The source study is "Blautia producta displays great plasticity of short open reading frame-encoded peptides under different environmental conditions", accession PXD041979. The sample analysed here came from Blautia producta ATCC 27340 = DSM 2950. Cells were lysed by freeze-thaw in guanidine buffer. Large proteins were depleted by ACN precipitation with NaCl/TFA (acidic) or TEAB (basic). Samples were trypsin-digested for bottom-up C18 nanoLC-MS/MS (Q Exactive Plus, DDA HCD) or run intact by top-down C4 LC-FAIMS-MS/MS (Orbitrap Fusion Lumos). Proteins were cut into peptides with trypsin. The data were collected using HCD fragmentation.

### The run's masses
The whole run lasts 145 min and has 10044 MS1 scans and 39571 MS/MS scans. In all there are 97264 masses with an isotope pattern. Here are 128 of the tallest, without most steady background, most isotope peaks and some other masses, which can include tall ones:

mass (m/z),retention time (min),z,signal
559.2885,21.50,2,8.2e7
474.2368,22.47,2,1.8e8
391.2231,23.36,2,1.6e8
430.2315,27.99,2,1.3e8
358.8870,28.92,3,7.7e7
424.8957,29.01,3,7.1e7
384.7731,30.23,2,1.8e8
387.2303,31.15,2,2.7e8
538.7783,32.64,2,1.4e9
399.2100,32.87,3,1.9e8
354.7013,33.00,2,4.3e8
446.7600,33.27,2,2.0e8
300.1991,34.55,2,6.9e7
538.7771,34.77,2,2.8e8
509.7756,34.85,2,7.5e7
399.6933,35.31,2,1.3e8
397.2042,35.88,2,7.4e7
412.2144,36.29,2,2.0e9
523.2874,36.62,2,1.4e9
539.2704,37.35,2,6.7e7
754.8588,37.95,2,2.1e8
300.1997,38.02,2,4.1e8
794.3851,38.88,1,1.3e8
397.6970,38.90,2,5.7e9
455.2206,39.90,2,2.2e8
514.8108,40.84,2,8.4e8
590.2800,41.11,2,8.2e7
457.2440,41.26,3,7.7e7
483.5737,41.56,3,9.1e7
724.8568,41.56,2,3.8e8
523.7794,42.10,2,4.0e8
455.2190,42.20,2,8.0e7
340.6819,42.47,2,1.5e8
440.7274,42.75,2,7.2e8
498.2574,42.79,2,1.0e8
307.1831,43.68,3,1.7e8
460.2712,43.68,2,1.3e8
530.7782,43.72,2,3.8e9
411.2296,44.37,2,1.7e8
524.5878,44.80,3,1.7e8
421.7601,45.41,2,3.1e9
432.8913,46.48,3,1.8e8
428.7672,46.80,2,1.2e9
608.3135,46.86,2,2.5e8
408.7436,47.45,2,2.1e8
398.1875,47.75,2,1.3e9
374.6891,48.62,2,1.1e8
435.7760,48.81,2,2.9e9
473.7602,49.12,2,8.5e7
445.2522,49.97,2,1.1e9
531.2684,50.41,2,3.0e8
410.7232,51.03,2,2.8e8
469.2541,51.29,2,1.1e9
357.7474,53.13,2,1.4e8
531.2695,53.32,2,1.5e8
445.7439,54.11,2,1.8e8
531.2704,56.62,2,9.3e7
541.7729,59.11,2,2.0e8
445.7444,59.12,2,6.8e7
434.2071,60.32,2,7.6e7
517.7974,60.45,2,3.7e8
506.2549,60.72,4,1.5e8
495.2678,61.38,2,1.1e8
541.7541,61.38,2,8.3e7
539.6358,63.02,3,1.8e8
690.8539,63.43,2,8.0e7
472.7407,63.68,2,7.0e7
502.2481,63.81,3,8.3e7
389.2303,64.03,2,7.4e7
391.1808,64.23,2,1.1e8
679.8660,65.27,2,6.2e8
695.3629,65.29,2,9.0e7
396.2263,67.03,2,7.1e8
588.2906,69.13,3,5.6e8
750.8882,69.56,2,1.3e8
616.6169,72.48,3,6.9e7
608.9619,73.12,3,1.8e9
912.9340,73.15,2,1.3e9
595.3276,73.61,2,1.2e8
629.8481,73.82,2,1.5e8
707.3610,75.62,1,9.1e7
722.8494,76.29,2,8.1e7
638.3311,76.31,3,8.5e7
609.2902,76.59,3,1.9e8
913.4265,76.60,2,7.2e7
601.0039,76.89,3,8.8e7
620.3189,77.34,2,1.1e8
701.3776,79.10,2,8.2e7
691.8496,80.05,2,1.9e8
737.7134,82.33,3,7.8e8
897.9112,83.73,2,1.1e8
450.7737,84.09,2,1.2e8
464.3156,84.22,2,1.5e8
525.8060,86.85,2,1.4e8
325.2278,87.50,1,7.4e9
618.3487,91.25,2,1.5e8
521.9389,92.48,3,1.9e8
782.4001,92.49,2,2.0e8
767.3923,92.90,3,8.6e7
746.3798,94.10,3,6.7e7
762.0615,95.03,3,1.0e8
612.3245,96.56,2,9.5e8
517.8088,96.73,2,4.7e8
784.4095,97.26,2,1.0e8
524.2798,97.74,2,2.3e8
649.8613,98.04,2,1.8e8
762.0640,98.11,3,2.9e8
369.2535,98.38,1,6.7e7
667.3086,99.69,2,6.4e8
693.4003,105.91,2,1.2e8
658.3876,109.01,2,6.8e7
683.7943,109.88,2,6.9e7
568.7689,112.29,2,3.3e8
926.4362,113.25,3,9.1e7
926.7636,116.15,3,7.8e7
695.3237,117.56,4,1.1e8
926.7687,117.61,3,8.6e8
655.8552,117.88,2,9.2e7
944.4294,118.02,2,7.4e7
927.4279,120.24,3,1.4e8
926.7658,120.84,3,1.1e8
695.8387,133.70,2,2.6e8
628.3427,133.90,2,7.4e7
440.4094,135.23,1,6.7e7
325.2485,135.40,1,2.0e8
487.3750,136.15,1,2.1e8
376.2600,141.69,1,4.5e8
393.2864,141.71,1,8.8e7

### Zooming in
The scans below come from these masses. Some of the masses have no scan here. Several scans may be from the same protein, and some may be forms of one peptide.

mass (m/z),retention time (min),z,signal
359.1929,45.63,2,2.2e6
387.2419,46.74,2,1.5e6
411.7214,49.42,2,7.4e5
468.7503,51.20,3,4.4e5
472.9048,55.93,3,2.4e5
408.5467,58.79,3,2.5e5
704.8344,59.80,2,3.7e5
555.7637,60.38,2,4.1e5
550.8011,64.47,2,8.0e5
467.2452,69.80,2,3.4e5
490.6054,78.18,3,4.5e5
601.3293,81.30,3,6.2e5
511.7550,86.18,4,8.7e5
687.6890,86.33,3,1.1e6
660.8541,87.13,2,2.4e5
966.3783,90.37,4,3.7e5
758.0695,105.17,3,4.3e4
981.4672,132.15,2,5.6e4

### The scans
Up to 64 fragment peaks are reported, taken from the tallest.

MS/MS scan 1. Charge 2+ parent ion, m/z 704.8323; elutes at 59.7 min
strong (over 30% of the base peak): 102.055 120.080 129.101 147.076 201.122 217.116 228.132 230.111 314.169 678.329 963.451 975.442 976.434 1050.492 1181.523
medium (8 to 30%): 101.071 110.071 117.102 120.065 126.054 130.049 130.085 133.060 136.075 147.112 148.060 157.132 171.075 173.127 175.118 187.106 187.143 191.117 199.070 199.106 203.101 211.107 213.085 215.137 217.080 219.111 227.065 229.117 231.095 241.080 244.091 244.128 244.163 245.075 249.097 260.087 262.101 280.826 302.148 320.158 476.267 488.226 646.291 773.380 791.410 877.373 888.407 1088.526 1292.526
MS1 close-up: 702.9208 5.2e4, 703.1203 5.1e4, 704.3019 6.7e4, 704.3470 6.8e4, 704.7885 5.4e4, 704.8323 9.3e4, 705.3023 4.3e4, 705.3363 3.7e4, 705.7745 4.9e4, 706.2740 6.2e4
Top candidate: VQMSGDISDDTLK
Estimated probability: 0.95
Protein: Copper-exporting P-type ATPase (GXM18_12575, A0ABX6JGH2)
Fragment ions: 101.07 is immonium Q, 129.10 is y1-H2O, 130.09 is y1-NH3, 147.11 is y1, 211.11 is b2-NH3, 228.13 is b2, 260.09 is int SGD, 476.27 is y4, 646.29 is y12-H2O++, 678.33 is y6, 791.41 is y7, 963.45 is y9, 1050.49 is y10, 1181.52 is y11

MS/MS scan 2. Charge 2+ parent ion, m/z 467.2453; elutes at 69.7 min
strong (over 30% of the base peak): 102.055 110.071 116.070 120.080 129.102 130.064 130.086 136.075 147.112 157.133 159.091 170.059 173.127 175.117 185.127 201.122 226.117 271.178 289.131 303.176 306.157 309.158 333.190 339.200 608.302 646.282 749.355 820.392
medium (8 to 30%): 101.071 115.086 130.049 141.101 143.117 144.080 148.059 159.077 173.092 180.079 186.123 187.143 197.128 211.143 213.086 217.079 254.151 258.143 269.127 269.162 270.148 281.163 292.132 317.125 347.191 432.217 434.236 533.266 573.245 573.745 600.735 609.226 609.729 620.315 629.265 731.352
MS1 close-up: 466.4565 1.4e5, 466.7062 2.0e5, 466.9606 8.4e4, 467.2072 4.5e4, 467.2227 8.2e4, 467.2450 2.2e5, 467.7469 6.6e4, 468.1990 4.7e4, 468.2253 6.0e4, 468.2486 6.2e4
Top candidate: LAEWTWK
Estimated probability: 0.99
Protein: ABC transporter substrate-binding protein (GXM18_23320, A0ABX6JDH6)
Fragment ions: 102.06 is immonium E, 129.10 is y1-H2O, 130.09 is y1-NH3, 147.11 is y1, 157.13 is a2, 159.09 is immonium W, 185.13 is b2, 333.19 is y2, 434.24 is y3, 620.32 is y4, 731.35 is y5-H2O, 749.36 is y5, 820.39 is y6

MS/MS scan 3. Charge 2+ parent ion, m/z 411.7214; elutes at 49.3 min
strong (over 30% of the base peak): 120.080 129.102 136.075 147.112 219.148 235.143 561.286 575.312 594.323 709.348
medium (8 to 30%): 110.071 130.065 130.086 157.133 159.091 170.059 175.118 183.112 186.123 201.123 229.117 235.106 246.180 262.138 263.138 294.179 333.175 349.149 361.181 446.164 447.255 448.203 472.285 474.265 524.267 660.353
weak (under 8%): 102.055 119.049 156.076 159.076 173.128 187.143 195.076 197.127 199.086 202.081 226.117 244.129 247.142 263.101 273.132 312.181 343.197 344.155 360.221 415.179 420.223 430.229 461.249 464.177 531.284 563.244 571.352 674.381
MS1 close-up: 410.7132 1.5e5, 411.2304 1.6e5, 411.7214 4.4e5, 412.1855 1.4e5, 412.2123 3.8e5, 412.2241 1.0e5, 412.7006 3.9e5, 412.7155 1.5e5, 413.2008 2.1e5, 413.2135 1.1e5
Top candidate: IDFSNVK
Estimated probability: 0.99
Protein: Lysine--tRNA ligase (lysS, A0ABX6JDU1)
Fragment ions: 120.08 is immonium F, 129.10 is y1-H2O, 130.09 is y1-NH3, 147.11 is y1, 201.12 is a2, 229.12 is b2, 246.18 is y2, 343.20 is y3-NH3, 349.15 is int FSN, 360.22 is y3, 430.23 is y4-NH3, 447.26 is y4, 464.18 is int DFSN, 594.32 is y5, 709.35 is y6

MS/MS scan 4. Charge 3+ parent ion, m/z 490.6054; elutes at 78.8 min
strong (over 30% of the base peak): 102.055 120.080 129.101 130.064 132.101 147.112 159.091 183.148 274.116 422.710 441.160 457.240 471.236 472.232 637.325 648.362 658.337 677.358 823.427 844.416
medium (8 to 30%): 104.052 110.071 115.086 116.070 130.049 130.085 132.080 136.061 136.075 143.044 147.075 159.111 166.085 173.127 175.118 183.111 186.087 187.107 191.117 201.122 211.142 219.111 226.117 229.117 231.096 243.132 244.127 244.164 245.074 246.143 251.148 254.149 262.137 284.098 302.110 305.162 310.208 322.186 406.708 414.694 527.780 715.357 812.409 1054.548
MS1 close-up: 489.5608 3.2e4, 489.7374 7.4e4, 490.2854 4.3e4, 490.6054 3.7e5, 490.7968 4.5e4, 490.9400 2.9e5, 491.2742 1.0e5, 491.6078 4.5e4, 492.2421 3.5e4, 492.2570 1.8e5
Top candidate: IHAHGAAWPLVANL
Estimated probability: 0.99
Protein: ABC transporter substrate-binding protein (GXM18_23320, A0ABX6JDH6)
Fragment ions: 110.07 is immonium H, 132.10 is y1, 159.09 is immonium W, 229.12 is y2-NH3, 246.14 is y2, 251.15 is b2, 310.21 is int PLV, 322.19 is b3, 422.71 is b8++, 471.24 is b9++, 527.78 is b10++, 658.34 is b7, 844.42 is b8, 1054.55 is b10

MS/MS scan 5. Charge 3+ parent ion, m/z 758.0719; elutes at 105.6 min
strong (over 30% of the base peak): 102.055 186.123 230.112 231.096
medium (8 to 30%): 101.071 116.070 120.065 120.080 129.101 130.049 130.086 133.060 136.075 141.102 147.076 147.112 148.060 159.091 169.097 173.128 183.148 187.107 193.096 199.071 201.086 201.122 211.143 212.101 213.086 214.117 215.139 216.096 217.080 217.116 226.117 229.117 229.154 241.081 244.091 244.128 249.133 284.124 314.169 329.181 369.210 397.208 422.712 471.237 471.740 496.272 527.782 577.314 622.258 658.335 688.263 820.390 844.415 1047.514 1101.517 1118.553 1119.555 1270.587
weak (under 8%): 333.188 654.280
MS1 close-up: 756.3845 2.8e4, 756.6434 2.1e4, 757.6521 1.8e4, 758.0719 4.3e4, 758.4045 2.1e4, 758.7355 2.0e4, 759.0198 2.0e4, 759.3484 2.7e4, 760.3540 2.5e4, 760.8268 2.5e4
Top candidate: IHAHGAAWPLVANLAEWTWK at M+1
Estimated probability: 0.90
Protein: ABC transporter substrate-binding protein (GXM18_23320, A0ABX6JDH6)
Fragment ions: 102.06 is immonium E, 129.10 is y1-H2O, 130.09 is y1-NH3, 147.11 is y1, 159.09 is immonium W, 333.19 is y2, 422.71 is b8++, 471.24 is b9++, 471.74 is b9++ M+1, 527.78 is b10++, 577.31 is b11++, 658.34 is b7, 820.39 is y6, 844.42 is b8, 1047.51 is y8, 1101.52 is y9-NH3, 1118.55 is y9, 1119.56 is y9 M+1

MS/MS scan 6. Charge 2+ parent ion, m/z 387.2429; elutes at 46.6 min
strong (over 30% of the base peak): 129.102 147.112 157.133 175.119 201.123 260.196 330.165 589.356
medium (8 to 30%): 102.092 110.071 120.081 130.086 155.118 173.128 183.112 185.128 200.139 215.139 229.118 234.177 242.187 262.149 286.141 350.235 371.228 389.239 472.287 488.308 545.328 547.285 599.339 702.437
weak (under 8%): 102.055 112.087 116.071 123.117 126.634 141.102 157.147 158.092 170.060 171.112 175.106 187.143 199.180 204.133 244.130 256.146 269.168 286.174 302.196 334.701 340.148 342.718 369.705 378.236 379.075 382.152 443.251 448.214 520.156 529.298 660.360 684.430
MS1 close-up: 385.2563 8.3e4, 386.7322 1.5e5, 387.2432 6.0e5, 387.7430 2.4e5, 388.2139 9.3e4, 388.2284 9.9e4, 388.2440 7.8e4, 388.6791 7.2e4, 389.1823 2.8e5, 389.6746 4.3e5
Top candidate: ALTVEIK
Estimated probability: 0.50
Could also be: AITVEIK, 0.50
Protein: DNA mismatch repair protein MutL (mutL, A0ABX6JG61)
Fragment ions (top candidate): 102.06 is immonium E, 129.10 is y1-H2O, 130.09 is y1-NH3, 147.11 is y1, 157.13 is a2, 173.13 is int TV-CO, 183.11 is int TV-H2O, 185.13 is b2, 187.14 is int LT-CO, 201.12 is int TV, 215.14 is int LT, 229.12 is int VE, 242.19 is y2-H2O, 260.20 is y2, 286.17 is b3, 330.17 is int TVE, 342.72 is y6-H2O++, 371.23 is y3-H2O, 378.24 is precursor-H2O++, 389.24 is y3, 443.25 is int LTVE, 488.31 is y4, 589.36 is y5, 684.43 is y6-H2O, 702.44 is y6

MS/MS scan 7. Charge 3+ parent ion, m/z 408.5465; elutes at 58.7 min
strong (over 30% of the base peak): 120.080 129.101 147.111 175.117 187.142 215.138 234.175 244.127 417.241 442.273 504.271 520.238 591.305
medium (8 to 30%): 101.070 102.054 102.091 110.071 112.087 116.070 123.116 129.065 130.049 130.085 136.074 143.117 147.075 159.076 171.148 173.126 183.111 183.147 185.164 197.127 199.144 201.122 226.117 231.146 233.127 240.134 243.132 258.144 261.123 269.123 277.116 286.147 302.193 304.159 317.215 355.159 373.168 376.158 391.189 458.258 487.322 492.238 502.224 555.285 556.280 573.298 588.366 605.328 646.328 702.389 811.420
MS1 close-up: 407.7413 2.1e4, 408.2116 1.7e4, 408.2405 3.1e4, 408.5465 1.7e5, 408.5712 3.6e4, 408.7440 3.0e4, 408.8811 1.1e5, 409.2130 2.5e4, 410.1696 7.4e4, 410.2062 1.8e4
Top candidate: KDEFLSSLER
Estimated probability: 0.99
Protein: DUF1700 domain-containing protein (GXM18_12405, A0ABX6J816)
Fragment ions: 102.05 is immonium E, 112.09 is immonium R-NH3, 120.08 is immonium F, 175.12 is y1, 226.12 is b2-H2O, 244.13 is b2, 286.15 is y2-H2O, 304.16 is y2, 355.16 is b3-H2O, 373.17 is b3, 417.24 is y3, 492.24 is a4, 502.22 is b4-H2O, 504.27 is y4, 520.24 is b4, 573.30 is y5-H2O, 591.31 is y5

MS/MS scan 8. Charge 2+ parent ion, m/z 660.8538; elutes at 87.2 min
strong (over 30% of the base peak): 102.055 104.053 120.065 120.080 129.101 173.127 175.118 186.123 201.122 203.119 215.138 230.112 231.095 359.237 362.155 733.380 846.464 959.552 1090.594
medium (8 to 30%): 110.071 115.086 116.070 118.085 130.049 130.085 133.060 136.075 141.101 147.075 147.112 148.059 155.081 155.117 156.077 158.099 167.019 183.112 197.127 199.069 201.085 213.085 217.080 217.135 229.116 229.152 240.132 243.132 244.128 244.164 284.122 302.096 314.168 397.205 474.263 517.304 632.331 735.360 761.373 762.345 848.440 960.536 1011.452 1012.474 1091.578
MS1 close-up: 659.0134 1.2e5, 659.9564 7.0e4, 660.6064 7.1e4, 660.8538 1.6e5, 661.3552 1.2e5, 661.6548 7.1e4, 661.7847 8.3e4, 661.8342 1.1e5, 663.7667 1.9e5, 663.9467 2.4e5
Top candidate: MVMLLTDSAAIR
Estimated probability: 0.99
Protein: Lysine--tRNA ligase (lysS, A0ABX6JDU1)
Fragment ions: 104.05 is immonium M, 175.12 is y1, 203.12 is a2, 230.11 is int SAA, 359.24 is y3, 362.16 is b3, 517.30 is y5, 632.33 is y6, 733.38 is y7, 846.46 is y8, 959.55 is y9, 1090.59 is y10

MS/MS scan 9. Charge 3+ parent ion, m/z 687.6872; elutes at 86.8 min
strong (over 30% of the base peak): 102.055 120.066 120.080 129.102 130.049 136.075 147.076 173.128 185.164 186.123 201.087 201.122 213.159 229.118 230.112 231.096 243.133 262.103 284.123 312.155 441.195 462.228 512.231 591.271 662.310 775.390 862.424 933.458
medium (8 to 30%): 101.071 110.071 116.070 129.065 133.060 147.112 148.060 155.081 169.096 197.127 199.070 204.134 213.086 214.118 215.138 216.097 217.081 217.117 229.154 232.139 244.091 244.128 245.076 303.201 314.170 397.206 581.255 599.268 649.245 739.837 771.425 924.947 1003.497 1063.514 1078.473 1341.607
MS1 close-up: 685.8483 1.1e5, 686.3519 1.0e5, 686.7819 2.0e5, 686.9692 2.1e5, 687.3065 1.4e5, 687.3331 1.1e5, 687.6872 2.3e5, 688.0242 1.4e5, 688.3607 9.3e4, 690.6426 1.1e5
Top candidate: VILSGIHDYYEPEELVGK
Estimated probability: 0.90
Protein: Lysine--tRNA ligase (lysS, A0ABX6JDU1)
Fragment ions: 102.06 is immonium E, 110.07 is immonium H, 129.10 is y1-H2O, 136.08 is immonium Y, 147.11 is y1, 185.16 is a2, 186.12 is y2-H2O, 204.13 is y2, 213.16 is b2, 303.20 is y3, 662.31 is y11-H2O++, 739.84 is y12++, 771.43 is y7, 924.95 is y16++, 1063.51 is y9, 1341.61 is y11

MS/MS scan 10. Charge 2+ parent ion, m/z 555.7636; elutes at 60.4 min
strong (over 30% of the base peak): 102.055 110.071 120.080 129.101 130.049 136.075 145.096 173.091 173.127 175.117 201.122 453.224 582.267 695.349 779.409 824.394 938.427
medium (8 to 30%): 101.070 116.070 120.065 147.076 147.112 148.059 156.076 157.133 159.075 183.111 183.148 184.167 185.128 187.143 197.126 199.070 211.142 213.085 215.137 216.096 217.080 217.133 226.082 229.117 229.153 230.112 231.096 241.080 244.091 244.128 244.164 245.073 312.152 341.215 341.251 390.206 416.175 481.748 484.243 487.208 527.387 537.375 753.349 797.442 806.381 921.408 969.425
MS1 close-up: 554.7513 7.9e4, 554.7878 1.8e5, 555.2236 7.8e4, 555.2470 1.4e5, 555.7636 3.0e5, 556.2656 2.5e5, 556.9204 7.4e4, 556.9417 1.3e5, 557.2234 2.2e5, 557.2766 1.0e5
Top candidate: TANEIEFMR
Estimated probability: 0.99
Protein: Methionine aminopeptidase (map, A0ABX6JBV6)
Fragment ions: 102.06 is immonium E, 120.08 is immonium F, 145.10 is a2, 173.09 is b2, 175.12 is y1, 416.18 is b4, 453.22 is y3, 582.27 is y4, 695.35 is y5, 806.38 is y6-H2O, 824.39 is y6, 921.41 is y7-NH3, 938.43 is y7

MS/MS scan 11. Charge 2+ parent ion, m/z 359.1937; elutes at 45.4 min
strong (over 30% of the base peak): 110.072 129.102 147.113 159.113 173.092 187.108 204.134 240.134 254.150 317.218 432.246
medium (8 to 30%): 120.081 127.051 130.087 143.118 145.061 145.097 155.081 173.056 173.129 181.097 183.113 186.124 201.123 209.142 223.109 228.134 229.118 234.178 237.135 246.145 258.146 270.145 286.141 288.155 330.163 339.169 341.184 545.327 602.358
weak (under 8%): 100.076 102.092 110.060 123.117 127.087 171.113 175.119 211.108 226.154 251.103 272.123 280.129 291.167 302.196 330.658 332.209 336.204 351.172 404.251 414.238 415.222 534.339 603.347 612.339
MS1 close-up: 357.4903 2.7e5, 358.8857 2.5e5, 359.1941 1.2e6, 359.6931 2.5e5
Top candidate: DGLDIGK
Estimated probability: 0.99
Protein: ABC transporter substrate-binding protein (GXM18_23320, A0ABX6JDH6)
Fragment ions: 129.10 is y1-H2O, 130.09 is y1-NH3, 143.12 is int GL-CO, 145.06 is a2, 147.11 is y1, 171.11 is int GL, 173.06 is b2, 186.12 is y2-H2O, 187.11 is y2-NH3, 201.12 is int LD-CO, 204.13 is y2, 229.12 is int LD, 258.15 is a3, 286.14 is b3, 317.22 is y3, 414.24 is y4-H2O, 415.22 is y4-NH3, 432.25 is y4, 545.33 is y5

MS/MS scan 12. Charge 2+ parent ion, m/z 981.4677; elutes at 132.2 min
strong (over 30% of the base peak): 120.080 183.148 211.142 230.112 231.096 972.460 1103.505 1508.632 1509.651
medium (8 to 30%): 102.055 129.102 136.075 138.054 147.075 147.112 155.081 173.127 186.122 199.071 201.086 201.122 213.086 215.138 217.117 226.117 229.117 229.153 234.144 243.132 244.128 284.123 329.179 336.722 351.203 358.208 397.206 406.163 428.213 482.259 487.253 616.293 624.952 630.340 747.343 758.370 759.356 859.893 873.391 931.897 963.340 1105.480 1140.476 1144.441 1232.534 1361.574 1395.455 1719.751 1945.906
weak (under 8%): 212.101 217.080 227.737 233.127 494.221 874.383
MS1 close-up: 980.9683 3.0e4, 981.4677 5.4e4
Top candidate: IEPLFEEMVDFETFSK at M+1
Estimated probability: 0.99
Protein: Lysine--tRNA ligase (lysS, A0ABX6JDU1)
Fragment ions: 102.06 is immonium E, 120.08 is immonium F, 129.10 is y1-H2O, 147.11 is y1, 215.14 is a2, 217.12 is y2-NH3, 234.14 is y2, 243.13 is b2, 358.21 is int PLF, 482.26 is y4, 487.25 is int EPLF, 616.29 is int PLFEE, 758.37 is y6, 859.89 is y14++, 873.39 is y7, 972.46 is y8, 1103.51 is y9, 1232.53 is y10, 1361.57 is y11, 1508.63 is y12

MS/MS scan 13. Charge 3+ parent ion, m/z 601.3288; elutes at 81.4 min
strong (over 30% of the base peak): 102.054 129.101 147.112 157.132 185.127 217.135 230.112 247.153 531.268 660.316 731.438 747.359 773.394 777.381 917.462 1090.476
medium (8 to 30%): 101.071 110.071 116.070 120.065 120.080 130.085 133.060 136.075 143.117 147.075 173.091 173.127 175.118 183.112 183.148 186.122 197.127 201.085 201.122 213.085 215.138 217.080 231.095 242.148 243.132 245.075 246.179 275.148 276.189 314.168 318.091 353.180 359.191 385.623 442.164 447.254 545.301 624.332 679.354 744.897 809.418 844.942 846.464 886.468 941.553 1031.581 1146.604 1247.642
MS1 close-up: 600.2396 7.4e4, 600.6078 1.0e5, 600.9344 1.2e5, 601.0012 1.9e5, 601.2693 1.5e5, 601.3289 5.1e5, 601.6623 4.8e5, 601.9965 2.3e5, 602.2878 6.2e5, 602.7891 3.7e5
Top candidate: LAELQTN(deam)GKDPFQIVK
Estimated probability: 0.99
Protein: Lysine--tRNA ligase (lysS, A0ABX6JDU1)
Fragment ions: 101.07 is immonium Q, 102.05 is immonium E, 120.08 is immonium F, 129.10 is y1-H2O, 130.09 is y1-NH3, 147.11 is y1, 157.13 is a2, 185.13 is b2, 246.18 is y2, 314.17 is b3, 624.33 is y11++, 679.35 is y12-H2O++, 731.44 is y6, 744.90 is y13++, 809.42 is y14++, 844.94 is y15++, 846.46 is y7, 1031.58 is y9, 1146.60 is y10, 1247.64 is y11

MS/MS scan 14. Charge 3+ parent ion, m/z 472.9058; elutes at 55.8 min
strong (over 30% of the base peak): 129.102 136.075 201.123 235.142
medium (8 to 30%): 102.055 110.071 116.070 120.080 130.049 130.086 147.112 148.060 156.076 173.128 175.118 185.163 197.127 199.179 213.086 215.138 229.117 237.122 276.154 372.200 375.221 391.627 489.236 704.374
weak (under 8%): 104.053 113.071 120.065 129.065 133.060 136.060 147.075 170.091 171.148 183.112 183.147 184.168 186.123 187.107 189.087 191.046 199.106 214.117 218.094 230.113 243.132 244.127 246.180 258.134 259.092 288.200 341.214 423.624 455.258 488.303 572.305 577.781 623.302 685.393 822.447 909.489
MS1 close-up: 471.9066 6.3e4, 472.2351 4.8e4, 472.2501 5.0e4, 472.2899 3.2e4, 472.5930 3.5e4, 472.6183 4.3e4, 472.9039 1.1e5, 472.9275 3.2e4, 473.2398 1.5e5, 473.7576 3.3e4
Top candidate: YVNMSHLYYVK
Estimated probability: 0.95
Protein: ABC transporter substrate-binding protein (GXM18_23320, A0ABX6JDH6)
Fragment ions: 104.05 is immonium M, 110.07 is immonium H, 129.10 is y1-H2O, 130.09 is y1-NH3, 136.08 is immonium Y, 147.11 is y1, 235.14 is a2, 246.18 is y2, 572.31 is y4, 577.78 is y9++, 685.39 is y5, 822.45 is y6, 909.49 is y7

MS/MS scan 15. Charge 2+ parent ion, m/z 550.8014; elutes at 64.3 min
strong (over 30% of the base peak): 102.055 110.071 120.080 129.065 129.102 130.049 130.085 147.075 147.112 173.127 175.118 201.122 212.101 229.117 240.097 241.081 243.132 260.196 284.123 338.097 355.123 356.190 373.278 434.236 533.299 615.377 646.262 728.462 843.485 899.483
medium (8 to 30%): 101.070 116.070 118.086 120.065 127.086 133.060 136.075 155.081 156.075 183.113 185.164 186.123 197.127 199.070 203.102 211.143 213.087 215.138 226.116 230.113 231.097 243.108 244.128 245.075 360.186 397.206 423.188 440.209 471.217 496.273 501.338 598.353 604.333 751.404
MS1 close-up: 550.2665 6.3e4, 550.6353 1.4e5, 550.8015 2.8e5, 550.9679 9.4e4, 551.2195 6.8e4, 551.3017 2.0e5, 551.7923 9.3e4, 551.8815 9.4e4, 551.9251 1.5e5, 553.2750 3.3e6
Top candidate: EQDINQLLK
Estimated probability: 0.99
Protein: Lysine--tRNA ligase (lysS, A0ABX6JDU1)
Fragment ions: 101.07 is immonium Q, 102.06 is a1, 129.10 is y1-H2O, 130.09 is y1-NH3, 147.11 is y1, 230.11 is a2, 240.10 is b2-H2O, 241.08 is b2-NH3, 260.20 is y2, 355.12 is b3-H2O, 356.19 is int INQ, 373.28 is y3, 471.22 is int QDIN, 501.34 is y4, 598.35 is y5-NH3, 615.38 is y5, 728.46 is y6, 843.49 is y7

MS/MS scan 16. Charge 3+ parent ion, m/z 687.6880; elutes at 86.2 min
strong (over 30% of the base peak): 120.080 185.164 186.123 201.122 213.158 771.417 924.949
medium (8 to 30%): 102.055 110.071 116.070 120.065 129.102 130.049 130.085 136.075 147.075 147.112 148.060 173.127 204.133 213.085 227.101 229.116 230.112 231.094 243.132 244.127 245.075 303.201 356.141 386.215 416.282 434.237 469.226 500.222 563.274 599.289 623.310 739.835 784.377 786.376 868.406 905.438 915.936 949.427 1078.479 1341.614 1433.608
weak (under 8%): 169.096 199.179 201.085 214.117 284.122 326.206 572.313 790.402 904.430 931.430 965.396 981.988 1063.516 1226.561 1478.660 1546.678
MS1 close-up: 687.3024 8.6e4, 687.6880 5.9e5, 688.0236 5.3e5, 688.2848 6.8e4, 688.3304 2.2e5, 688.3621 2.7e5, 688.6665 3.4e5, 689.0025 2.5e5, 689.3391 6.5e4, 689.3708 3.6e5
Same precursor as scan 9. Shared peaks include scan 9's y1, y2, y3, y7, y9, y11, y12++ and y16++.
Top candidate: VILSGIHDYYEPEELVGK
Estimated probability: 0.99
Protein: Lysine--tRNA ligase (lysS, A0ABX6JDU1)
Fragment ions: 102.06 is immonium E, 110.07 is immonium H, 129.10 is y1-H2O, 130.09 is y1-NH3, 136.08 is immonium Y, 147.11 is y1, 173.13 is int LS-CO, 185.16 is a2, 186.12 is y2-H2O, 201.12 is int LS, 204.13 is y2, 213.16 is b2, 227.10 is int EP, 243.13 is int EL, 303.20 is y3, 356.14 is int EPE, 386.22 is y7++, 416.28 is y4, 469.23 is int PEEL, 739.84 is y12++, 771.42 is y7, 868.41 is y15++, 915.94 is y16-H2O++, 924.95 is y16++, 1063.52 is y9, 1341.61 is y11, 1478.66 is y12

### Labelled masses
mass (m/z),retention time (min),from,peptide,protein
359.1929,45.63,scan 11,DGLDIGK,ABC transporter substrate-binding protein (A0ABX6JDH6)
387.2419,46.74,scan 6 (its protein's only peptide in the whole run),ALTVEIK (I or L uncertain),mutL (rests on one peptide)
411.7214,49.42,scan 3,IDFSNVK,lysS
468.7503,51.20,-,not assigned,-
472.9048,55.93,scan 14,YVNMSHLYYVK,ABC transporter substrate-binding protein (A0ABX6JDH6)
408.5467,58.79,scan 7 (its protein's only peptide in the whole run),KDEFLSSLER,DUF1700 domain-containing protein (A0ABX6J816) (rests on one peptide)
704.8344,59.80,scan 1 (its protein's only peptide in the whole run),VQMSGDISDDTLK,Copper-exporting P-type ATPase (A0ABX6JGH2) (rests on one peptide)
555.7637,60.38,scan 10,TANEIEFMR,map
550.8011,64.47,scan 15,EQDINQLLK,lysS
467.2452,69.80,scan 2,LAEWTWK,ABC transporter substrate-binding protein (A0ABX6JDH6)
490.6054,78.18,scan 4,IHAHGAAWPLVANL,ABC transporter substrate-binding protein (A0ABX6JDH6)
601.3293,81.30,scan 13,LAELQTN(deam)GKDPFQIVK,lysS
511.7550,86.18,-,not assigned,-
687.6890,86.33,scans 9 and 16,VILSGIHDYYEPEELVGK,lysS
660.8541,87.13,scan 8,MVMLLTDSAAIR,lysS
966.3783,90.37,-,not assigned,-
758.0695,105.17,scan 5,IHAHGAAWPLVANLAEWTWK at M+1,ABC transporter substrate-binding protein (A0ABX6JDH6)
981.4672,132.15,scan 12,IEPLFEEMVDFETFSK at M+1,lysS

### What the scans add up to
- Scans 2, 4, 5, 11 and 14: 5 peptides of ABC transporter substrate-binding protein (GXM18_23320, A0ABX6JDH6). These scans cover residues 520-537 and 540-559 of its 559 residues.
- Scans 3, 8, 9, 12, 13, 15 and 16: 6 peptides of Lysine--tRNA ligase (lysS, A0ABX6JDU1). These scans cover residues 10-18, 24-39, 473-484, 519-541 and 575-592 of its 643 residues.